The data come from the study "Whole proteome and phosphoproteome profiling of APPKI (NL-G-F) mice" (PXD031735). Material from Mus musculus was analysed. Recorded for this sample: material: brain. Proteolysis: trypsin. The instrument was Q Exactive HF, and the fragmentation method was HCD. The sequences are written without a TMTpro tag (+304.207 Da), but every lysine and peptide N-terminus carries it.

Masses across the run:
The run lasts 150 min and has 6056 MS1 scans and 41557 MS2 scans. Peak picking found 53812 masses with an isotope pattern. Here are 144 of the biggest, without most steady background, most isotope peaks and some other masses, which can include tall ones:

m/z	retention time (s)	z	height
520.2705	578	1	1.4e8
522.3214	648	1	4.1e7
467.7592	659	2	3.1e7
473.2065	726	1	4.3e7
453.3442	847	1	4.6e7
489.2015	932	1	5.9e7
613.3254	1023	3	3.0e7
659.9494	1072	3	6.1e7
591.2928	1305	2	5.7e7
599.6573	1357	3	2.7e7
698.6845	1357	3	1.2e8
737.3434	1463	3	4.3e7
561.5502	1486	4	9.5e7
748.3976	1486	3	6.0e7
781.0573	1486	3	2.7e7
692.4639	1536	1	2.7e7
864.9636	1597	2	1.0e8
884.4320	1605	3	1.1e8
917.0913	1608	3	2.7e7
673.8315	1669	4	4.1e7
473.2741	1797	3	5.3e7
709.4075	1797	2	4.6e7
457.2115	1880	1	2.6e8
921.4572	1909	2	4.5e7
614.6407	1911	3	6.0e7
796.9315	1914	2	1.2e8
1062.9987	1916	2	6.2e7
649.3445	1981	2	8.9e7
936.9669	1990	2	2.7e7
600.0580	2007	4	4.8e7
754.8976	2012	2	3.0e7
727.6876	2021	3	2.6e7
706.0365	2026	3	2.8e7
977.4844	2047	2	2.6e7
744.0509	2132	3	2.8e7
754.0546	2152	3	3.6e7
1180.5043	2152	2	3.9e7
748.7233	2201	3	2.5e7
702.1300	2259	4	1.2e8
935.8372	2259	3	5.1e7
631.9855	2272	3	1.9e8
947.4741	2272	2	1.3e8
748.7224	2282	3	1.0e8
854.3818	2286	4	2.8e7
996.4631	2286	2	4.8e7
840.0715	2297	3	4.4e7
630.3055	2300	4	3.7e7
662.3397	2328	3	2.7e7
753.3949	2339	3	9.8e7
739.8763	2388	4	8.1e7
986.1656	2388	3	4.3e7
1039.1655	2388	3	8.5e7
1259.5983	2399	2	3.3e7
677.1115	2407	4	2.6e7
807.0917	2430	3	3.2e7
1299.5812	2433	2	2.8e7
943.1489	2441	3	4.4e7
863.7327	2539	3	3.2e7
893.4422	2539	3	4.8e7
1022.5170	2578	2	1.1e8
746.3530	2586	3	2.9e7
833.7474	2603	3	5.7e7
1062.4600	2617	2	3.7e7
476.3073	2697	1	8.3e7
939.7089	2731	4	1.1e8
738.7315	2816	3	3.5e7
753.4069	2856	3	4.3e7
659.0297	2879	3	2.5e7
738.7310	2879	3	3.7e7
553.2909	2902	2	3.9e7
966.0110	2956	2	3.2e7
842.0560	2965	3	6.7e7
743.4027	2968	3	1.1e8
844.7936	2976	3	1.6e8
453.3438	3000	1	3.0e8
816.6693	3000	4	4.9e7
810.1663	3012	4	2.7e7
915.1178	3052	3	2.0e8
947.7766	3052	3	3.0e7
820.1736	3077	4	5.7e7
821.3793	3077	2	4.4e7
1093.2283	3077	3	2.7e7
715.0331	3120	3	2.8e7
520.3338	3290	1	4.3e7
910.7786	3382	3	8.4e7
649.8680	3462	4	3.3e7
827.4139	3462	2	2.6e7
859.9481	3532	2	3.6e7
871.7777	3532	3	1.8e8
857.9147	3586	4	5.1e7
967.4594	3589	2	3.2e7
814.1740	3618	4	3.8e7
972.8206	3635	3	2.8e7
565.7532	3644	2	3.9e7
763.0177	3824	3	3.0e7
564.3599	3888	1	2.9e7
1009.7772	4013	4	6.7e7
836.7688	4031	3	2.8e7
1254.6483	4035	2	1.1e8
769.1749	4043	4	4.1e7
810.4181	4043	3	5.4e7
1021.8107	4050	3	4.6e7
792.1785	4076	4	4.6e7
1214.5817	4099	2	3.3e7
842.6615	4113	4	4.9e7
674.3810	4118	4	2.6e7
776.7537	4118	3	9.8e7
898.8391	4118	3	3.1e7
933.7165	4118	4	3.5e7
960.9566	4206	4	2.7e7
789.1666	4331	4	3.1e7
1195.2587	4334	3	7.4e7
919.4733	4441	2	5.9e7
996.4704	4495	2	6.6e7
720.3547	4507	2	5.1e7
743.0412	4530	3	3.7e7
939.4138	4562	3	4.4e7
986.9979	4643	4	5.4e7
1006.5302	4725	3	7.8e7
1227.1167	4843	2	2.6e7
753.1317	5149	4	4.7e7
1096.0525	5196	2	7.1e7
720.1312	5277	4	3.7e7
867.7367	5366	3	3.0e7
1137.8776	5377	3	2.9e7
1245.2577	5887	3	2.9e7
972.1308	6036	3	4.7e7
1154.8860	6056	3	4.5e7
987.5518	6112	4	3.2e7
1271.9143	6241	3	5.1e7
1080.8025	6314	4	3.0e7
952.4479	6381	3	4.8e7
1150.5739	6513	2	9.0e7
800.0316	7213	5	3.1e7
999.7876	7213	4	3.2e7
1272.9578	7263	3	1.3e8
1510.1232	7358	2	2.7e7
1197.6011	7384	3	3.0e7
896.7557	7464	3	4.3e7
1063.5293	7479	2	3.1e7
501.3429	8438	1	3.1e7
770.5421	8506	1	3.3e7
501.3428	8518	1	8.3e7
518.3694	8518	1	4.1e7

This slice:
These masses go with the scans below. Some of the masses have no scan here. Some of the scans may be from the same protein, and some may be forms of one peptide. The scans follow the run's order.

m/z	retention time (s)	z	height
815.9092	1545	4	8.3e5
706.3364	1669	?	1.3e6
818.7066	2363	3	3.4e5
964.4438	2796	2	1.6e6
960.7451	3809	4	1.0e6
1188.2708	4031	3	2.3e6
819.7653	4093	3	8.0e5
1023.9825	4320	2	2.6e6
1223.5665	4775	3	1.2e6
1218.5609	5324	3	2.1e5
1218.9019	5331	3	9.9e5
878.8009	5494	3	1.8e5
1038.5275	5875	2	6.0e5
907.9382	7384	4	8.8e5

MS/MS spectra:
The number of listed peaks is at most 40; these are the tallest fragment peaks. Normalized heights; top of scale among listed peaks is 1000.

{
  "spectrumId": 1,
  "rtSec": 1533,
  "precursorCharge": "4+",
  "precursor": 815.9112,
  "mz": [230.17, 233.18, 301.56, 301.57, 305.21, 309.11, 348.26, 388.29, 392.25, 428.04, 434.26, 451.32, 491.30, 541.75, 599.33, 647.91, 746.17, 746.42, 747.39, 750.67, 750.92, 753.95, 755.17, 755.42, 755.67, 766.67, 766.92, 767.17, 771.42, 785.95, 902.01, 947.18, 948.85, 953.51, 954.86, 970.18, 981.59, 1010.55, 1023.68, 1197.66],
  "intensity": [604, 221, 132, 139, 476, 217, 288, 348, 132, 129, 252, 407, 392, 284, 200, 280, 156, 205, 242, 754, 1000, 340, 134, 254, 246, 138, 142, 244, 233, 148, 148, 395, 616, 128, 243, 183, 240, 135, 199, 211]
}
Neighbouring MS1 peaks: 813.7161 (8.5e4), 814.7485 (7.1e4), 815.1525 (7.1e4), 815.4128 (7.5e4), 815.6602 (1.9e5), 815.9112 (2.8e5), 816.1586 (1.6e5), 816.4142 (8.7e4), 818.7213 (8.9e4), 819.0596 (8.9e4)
Peaks accounted for: no assignments
Shortlist: no confident match

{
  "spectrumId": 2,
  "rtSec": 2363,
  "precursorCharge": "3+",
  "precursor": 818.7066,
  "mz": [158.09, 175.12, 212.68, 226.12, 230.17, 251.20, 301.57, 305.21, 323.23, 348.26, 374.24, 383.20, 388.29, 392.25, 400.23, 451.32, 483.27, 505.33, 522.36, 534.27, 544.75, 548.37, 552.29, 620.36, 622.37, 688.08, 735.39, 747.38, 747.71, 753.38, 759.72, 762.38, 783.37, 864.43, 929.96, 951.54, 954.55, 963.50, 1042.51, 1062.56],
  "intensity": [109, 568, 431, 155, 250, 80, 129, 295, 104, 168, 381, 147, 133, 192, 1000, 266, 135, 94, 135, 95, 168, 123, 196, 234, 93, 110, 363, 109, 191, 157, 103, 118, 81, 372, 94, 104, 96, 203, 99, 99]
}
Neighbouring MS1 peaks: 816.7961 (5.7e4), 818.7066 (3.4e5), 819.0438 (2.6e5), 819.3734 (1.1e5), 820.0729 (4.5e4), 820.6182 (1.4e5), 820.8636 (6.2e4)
Peaks accounted for: 175.12 -> y1 +R; 400.23 -> y3 +PQ; 392.25 -> b1 +S; 505.33 -> b2 +I; 620.36 -> b3 +D; 735.39 -> b4 +D; 864.43 -> b5 +E; 963.50 -> b6 +V; 1062.56 -> b7 +V; 158.09 -> y1-NH3; 383.20 -> y3-NH3; 483.27 -> y4-H3PO4; 226.12 -> int PQ; 305.21 -> whole tag
Shortlist: {"SIDDEVVEQRS[Phospho]GSST[Phospho]PQR": "very low", "SIDDEVVEQRSGSS[Phospho]T[Phospho]PQR": "very low", "SIDDEVVEQRSGS[Phospho]ST[Phospho]PQR": "very low"}
Source protein: 5'-AMP-activated protein kinase catalytic subunit alpha-2 (Prkaa2, Q8BRK8)

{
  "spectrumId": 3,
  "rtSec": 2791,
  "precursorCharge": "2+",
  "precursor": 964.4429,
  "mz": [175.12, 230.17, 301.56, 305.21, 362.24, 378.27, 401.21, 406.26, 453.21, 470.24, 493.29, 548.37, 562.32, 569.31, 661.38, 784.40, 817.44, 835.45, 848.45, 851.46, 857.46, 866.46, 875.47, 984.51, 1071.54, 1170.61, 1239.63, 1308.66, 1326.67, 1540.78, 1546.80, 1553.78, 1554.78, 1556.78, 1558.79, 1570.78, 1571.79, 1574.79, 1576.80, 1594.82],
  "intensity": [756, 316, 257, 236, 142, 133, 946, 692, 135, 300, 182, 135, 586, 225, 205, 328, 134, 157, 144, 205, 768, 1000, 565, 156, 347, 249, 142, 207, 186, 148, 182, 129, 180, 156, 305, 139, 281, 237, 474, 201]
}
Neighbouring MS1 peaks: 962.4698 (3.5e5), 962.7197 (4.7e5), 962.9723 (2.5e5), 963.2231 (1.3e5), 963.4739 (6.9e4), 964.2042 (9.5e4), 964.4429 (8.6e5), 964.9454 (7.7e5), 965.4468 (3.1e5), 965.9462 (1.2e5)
Peaks accounted for: 175.12 -> y1 +R; 401.21 -> y3 +PE; 406.26 -> b1 +T; 493.29 -> b2 +S; 470.24 -> y4-H3PO4; 569.31 -> y5-H3PO4; 784.40 -> y7-H3PO4; 984.51 -> y9-H3PO4; 1071.54 -> y10-H3PO4; 1170.61 -> y11-H3PO4; 562.32 -> b3-H3PO4; 661.38 -> b4-H3PO4; 835.45 -> b6-H3PO4; 378.27 -> a1; 305.21 -> whole tag
Shortlist: {"TSS[Phospho]VSSISQVS[Phospho]PER": "high"}
Source protein: Phosphatidylinositol 4-kinase alpha (Pi4ka, E9Q3L2)

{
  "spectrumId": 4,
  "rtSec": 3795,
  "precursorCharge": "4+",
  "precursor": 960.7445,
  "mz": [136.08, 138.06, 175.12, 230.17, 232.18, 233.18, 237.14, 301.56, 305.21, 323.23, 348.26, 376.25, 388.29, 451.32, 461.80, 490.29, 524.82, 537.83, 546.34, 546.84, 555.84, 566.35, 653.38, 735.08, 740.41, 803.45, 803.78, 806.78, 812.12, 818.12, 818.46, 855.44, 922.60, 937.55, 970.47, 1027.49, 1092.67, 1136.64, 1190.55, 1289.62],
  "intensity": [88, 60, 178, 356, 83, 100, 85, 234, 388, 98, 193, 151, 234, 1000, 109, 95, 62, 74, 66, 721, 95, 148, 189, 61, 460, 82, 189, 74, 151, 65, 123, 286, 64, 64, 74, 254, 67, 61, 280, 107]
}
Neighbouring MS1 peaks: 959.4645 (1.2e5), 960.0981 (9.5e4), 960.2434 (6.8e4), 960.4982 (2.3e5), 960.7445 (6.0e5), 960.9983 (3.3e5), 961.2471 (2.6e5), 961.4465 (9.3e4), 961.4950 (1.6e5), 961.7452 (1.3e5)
Peaks accounted for: 451.32 -> y1 +K; 566.35 -> y2 +D; 653.38 -> y3 +S; 740.41 -> y4 +S; 855.44 -> y5 +D; 970.47 -> y6 +D; 1027.49 -> y7 +G; 1190.55 -> y8 +Y; 1289.62 -> y9 +V; 376.25 -> b1 +A; 490.29 -> b2 +N; 922.60 -> b3 +K; 461.80 -> b3 2+; 1092.67 -> b5-H3PO4; 546.84 -> b5-H3PO4 2+; 348.26 -> a1; 237.14 -> int HV; 136.08 -> imm Y; 305.21 -> whole tag
Shortlist: {"ANKTS[Phospho]PTSGEGTRPGGIIHVYGDDSSDK via the M+1 peak": "medium", "ANKTSPTS[Phospho]GEGTRPGGIIHVYGDDSSDK via the M+1 peak": "very low", "ANKTSPT[Phospho]SGEGTRPGGIIHVYGDDSSDK via the M+1 peak": "very low", "ANKTSPTSGEGT[Phospho]RPGGIIHVYGDDSSDK via the M+1 peak": "very low"}
Source protein: C-Jun-amino-terminal kinase-interacting protein 3 (Mapk8ip3, Q9ESN9)

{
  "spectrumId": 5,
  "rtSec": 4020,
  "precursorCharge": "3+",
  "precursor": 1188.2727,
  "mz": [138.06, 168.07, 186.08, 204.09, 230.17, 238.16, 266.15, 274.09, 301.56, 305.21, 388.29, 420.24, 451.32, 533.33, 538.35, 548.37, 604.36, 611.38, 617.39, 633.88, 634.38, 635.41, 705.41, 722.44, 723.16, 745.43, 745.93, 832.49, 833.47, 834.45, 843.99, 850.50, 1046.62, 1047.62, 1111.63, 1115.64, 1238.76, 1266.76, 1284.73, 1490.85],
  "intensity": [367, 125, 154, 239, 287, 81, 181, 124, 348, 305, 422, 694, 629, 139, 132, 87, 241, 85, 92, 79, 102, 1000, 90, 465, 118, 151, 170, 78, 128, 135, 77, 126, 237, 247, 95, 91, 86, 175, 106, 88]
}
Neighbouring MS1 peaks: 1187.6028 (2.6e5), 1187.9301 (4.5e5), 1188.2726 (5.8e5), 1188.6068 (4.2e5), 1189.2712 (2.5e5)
Peaks accounted for: 451.32 -> y1 +K; 705.41 -> b4; 834.45 -> b5 +E; 1266.76 -> b6 +K; 633.88 -> b6 2+; 548.37 -> a3; 1238.76 -> a6; 305.21 -> whole tag; 634.38 -> b6 2+ isotope
Shortlist: {"TGIEEKGELTDAY[Phospho]QLQVAEEM[Oxidation]AK via the M+1 peak": "very low", "TGIEEKGELT[Phospho]DAYQ[Deamidated]LQVAEEM[Oxidation]AK": "very low", "TGIEEKGELT[Phospho]DAYQLQ[Deamidated]VAEEM[Oxidation]AK": "very low", "TGIEEKGELT[Phospho]DAYQLQVAEEM[Oxidation]AK via the M+1 peak": "very low"}
Source protein: Jouberin (Ahi1, Q8K3E5), if the peptide is right

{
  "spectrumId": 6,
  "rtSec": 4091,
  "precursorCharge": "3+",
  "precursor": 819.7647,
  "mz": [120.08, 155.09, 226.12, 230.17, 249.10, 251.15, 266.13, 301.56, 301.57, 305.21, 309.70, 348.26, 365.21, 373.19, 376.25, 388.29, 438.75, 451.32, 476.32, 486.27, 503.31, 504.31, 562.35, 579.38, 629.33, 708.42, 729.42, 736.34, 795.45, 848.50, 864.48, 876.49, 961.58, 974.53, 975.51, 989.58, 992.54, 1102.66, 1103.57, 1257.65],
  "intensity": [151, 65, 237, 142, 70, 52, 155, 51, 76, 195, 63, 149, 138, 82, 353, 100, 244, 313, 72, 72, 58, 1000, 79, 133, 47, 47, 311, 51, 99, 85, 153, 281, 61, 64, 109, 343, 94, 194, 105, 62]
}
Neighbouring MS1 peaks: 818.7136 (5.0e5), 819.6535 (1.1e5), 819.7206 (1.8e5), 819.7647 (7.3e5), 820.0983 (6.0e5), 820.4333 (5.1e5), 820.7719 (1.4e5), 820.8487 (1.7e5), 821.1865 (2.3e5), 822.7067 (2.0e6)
Peaks accounted for: 451.32 -> y1 +K; 579.38 -> y2 +Q; 708.42 -> y3 +E; 795.45 -> y4 +S; 376.25 -> b1 +A; 504.31 -> b2 +Q; 729.42 -> b4 +PQ; 876.49 -> b5 +F; 989.58 -> b6 +L; 1102.66 -> b7 +I; 562.35 -> y2-NH3; 864.48 -> y5-H3PO4; 992.54 -> y6-H3PO4; 1257.65 -> y8-H3PO4; 629.33 -> y8-H3PO4 2+; 348.26 -> a1; 476.32 -> a2; 848.50 -> a5; 961.58 -> a6; 226.12 -> int QP; 251.15 -> int IH; 266.13 -> int HQ; 373.19 -> int PQF; 486.27 -> int PQFL; 120.08 -> imm F; 305.21 -> whole tag
Shortlist: {"AQPQFLIHQQS[Phospho]SEQK": "fairly high", "AQPQFLIHQQSS[Phospho]EQK": "very low"}
Source protein: Ankyrin repeat domain 50 (Ankrd50, F7BE84)

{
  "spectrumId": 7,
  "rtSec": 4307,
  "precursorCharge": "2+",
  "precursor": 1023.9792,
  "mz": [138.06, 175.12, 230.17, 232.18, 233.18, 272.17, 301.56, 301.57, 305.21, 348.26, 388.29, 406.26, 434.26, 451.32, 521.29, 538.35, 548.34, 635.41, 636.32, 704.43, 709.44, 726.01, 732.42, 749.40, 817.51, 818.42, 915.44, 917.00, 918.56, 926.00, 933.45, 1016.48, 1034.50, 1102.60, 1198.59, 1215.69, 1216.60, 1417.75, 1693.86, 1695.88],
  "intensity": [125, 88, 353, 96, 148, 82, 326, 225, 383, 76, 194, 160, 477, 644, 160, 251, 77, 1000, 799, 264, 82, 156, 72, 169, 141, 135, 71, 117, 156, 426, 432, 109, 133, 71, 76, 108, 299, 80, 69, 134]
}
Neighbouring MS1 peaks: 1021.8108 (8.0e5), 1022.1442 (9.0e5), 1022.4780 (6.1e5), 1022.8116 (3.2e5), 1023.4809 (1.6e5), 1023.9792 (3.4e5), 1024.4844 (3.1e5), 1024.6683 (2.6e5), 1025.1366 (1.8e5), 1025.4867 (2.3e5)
Peaks accounted for: 451.32 -> y1 +K; 538.35 -> y2 +S; 635.41 -> y3 +P; 434.26 -> b1 +E; 521.29 -> b2 +S; 636.32 -> b3 +D; 749.40 -> b4 +L; 704.43 -> y4-H3PO4; 817.51 -> y5-H3PO4; 918.56 -> y6-H3PO4; 818.42 -> b5-H3PO4; 933.45 -> b6-H3PO4; 1034.50 -> b7-H3PO4; 406.26 -> a1; 305.21 -> whole tag
Shortlist: {"ESDLS[Phospho]DTLS[Phospho]PSK": "high"}
Source protein: Sarcolemmal membrane-associated protein (Slmap, Q3URD3)

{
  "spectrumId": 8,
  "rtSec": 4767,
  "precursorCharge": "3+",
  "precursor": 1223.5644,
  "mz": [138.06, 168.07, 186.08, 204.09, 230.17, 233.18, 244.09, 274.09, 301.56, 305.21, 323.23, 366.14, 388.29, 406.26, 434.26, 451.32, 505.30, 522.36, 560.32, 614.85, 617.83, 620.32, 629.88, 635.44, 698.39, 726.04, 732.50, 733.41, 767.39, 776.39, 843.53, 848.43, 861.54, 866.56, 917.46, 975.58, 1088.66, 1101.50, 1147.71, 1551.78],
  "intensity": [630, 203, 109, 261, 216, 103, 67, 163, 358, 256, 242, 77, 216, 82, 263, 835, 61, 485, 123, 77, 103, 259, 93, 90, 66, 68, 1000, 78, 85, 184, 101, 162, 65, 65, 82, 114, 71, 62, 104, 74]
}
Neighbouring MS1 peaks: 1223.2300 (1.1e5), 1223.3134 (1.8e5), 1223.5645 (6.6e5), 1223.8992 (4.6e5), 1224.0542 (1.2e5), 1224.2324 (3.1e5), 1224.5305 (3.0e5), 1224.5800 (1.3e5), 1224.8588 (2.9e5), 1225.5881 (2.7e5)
Peaks accounted for: 451.32 -> y1 +K; 522.36 -> y2 +A; 635.44 -> y3 +L; 732.50 -> y4 +P; 861.54 -> y5 +E; 975.58 -> y6 +N; 1088.66 -> y7 +L; 434.26 -> b1 +E; 866.56 -> b2 +K; 843.53 -> y5-H2O; 406.26 -> a1; 244.09 -> int QD; 305.21 -> whole tag
Shortlist: {"EKS[Phospho]S[Phospho]DDTTDAQM[Oxidation]DEQDLNEPLAK": "very low", "EKSS[Phospho]DDT[Phospho]TDAQM[Oxidation]DEQDLNEPLAK": "very low", "EKSS[Phospho]DDTT[Phospho]DAQM[Oxidation]DEQDLNEPLAK": "very low", "EKS[Phospho]SDDT[Phospho]TDAQM[Oxidation]DEQDLNEPLAK": "very low"}
Source protein: Sarcolemmal membrane-associated protein (Slmap, Q3URD3), if the peptide is right

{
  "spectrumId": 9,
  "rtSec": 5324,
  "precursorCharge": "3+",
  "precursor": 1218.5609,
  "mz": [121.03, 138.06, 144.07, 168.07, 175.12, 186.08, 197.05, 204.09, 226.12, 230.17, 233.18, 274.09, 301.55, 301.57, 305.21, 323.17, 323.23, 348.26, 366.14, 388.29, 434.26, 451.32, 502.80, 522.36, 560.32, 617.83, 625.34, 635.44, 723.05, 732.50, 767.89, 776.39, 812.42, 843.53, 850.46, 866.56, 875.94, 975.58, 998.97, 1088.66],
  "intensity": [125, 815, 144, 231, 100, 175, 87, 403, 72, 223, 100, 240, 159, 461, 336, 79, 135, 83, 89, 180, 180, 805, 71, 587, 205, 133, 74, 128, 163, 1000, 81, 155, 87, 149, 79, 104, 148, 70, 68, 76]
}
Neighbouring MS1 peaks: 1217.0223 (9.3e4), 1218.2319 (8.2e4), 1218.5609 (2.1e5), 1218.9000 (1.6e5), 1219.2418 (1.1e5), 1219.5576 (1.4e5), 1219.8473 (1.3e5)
Peaks accounted for: 451.32 -> y1 +K; 522.36 -> y2 +A; 635.44 -> y3 +L; 732.50 -> y4 +P; 975.58 -> y6 +NE; 1088.66 -> y7 +L; 434.26 -> b1 +E; 866.56 -> b2 +K; 843.53 -> y5-H2O; 305.21 -> whole tag
Shortlist: {"EKS[Phospho]S[Phospho]DDTTDAQMDEQ[Deamidated]DLNEPLAK": "very low", "EKS[Phospho]S[Phospho]DDTTDAQ[Deamidated]MDEQDLNEPLAK": "very low", "EKS[Phospho]S[Phospho]DDTTDAQMDEQDLNEPLAK via the M+1 peak": "very low", "EKSS[Phospho]DDT[Phospho]TDAQMDEQDLNEPLAK via the M+1 peak": "very low"}
Source protein: Sarcolemmal membrane-associated protein (Slmap, Q3URD3), if the peptide is right

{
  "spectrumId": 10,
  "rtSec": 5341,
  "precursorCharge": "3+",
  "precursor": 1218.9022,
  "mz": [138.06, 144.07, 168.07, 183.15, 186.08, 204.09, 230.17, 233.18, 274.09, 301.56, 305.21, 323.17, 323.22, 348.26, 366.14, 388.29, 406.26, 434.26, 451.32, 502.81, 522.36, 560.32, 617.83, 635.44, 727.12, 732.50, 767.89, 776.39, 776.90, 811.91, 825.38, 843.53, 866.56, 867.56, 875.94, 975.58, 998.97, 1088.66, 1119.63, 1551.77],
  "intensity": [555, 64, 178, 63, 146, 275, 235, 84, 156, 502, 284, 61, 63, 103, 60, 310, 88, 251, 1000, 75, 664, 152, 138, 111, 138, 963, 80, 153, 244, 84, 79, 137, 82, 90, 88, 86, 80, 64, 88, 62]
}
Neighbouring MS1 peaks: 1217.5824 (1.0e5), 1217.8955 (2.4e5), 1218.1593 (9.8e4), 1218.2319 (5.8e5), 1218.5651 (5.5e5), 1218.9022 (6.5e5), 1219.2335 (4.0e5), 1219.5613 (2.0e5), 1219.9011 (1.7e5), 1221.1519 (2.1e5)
Peaks accounted for: 451.32 -> y1 +K; 522.36 -> y2 +A; 635.44 -> y3 +L; 732.50 -> y4 +P; 975.58 -> y6 +NE; 1088.66 -> y7 +L; 434.26 -> b1 +E; 866.56 -> b2 +K; 843.53 -> y5-H2O; 825.38 -> b9-H3PO4 2+; 406.26 -> a1; 305.21 -> whole tag; 867.56 -> b2 isotope
Shortlist: {"EKS[Phospho]S[Phospho]DDTTDAQMDEQDLNEPLAK via the M+2 peak": "very low", "EKSS[Phospho]DDT[Phospho]TDAQMDEQDLNEPLAK via the M+2 peak": "very low", "EKSS[Phospho]DDTT[Phospho]DAQMDEQDLNEPLAK via the M+2 peak": "very low", "EKS[Phospho]SDDT[Phospho]TDAQMDEQDLNEPLAK via the M+2 peak": "very low"}
Source protein: Sarcolemmal membrane-associated protein (Slmap, Q3URD3), if the peptide is right

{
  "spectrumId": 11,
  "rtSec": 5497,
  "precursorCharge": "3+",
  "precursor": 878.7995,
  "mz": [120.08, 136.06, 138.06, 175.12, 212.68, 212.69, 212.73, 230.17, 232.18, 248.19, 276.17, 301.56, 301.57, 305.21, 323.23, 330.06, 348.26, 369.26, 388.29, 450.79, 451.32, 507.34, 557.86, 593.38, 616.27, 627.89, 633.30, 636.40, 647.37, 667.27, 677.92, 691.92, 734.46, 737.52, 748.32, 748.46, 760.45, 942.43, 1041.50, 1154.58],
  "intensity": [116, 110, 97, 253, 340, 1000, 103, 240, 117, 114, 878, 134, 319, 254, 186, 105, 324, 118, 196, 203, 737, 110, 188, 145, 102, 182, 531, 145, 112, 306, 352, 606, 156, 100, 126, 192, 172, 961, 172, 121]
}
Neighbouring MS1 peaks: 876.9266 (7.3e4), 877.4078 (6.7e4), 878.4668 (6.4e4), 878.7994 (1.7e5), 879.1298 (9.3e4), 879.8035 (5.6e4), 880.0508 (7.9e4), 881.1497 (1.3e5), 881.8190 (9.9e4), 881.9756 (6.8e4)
Peaks accounted for: 175.12 -> y1 +R; 276.17 -> y2 +T; 633.30 -> y5 +NQD; 748.32 -> y6 +D; 942.43 -> y8 +PP; 1041.50 -> y9 +V; 1154.58 -> y10 +L; 737.52 -> b1 +K; 369.26 -> b1 2+; 450.79 -> b2 2+ +Y; 507.34 -> b3 2+ +L; 557.86 -> b4 2+ +T; 593.38 -> b5 2+ +A; 616.27 -> y5-NH3; 627.89 -> b6-H3PO4 2+; 691.92 -> b7-H3PO4 2+; 748.46 -> b8-H3PO4 2+; 667.27 -> int PPDNQD; 305.21 -> whole tag
Shortlist: {"KYLTAS[Phospho]QLVPPDNQDTR": "high"}
Source protein: Phosphatidylinositol 4-kinase alpha (Pi4ka, E9Q3L2)

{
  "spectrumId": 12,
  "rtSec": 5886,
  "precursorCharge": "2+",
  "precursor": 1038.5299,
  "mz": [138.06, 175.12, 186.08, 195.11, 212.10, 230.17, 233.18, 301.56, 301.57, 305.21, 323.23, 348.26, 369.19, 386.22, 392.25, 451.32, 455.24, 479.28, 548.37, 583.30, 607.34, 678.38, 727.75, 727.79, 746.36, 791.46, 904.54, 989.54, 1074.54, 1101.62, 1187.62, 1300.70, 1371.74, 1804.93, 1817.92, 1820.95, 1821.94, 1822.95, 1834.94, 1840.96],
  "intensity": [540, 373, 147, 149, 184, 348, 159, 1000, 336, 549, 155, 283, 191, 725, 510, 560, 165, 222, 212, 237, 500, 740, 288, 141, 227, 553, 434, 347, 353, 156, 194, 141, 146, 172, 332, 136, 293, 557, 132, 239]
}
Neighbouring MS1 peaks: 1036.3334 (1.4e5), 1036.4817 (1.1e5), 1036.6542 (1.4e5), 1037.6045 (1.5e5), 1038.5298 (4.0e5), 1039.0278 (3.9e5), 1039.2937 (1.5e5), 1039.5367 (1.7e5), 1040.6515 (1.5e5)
Peaks accounted for: 175.12 -> y1 +R; 386.22 -> y3 +PN; 392.25 -> b1 +S; 479.28 -> b2 +S; 607.34 -> b3 +Q; 678.38 -> b4 +A; 791.46 -> b5 +L; 904.54 -> b6 +L; 369.19 -> y3-NH3; 455.24 -> y4-H3PO4; 583.30 -> y5-H3PO4; 746.36 -> y6-H3PO4; 1074.54 -> y9-H3PO4; 1187.62 -> y10-H3PO4; 1300.70 -> y11-H3PO4; 1371.74 -> y12-H3PO4; 1101.62 -> b8-H2O; 989.54 -> prec-H3PO4 2+; 212.10 -> int PN; 305.21 -> whole tag
Shortlist: {"SSQALLSQLYQS[Phospho]PNR": "high"}
Source protein: ELAV-like protein 4 (Elavl4, Q61701)

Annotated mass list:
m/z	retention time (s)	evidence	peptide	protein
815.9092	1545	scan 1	unknown	-
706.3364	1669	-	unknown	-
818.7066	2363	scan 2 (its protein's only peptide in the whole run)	SIDDEVVEQRS[Phospho]GSST[Phospho]PQR (site uncertain)	Prkaa2 (rests on one peptide)
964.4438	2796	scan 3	TSS[Phospho]VSSISQVS[Phospho]PER	Pi4ka
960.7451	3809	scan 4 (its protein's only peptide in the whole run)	ANKTS[Phospho]PTSGEGTRPGGIIHVYGDDSSDK via the M+1 peak (site uncertain)	Mapk8ip3 (rests on one peptide)
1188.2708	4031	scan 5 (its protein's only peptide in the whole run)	TGIEEKGELTDAY[Phospho]QLQVAEEM[Oxidation]AK via the M+1 peak (only a guess)	Ahi1, if the peptide is right (rests on one peptide)
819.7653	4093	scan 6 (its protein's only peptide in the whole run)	AQPQFLIHQQS[Phospho]SEQK (site uncertain)	Ankrd50 (rests on one peptide)
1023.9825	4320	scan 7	ESDLS[Phospho]DTLS[Phospho]PSK	Slmap
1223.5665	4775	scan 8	EKS[Phospho]S[Phospho]DDTTDAQM[Oxidation]DEQDLNEPLAK (only a guess)	Slmap, if the peptide is right
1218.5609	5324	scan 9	EKS[Phospho]S[Phospho]DDTTDAQMDEQ[Deamidated]DLNEPLAK (only a guess)	Slmap, if the peptide is right
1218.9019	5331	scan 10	EKS[Phospho]S[Phospho]DDTTDAQMDEQDLNEPLAK via the M+2 peak (only a guess)	Slmap, if the peptide is right
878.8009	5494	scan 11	KYLTAS[Phospho]QLVPPDNQDTR	Pi4ka
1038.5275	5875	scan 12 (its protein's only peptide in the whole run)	SSQALLSQLYQS[Phospho]PNR	Elavl4 (rests on one peptide)
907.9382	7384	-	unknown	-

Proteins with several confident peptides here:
- Scans 3 and 11: 2 peptides of Phosphatidylinositol 4-kinase alpha (Pi4ka, E9Q3L2). These scans cover residues 258-271 and 1422-1438 of its 2105 residues.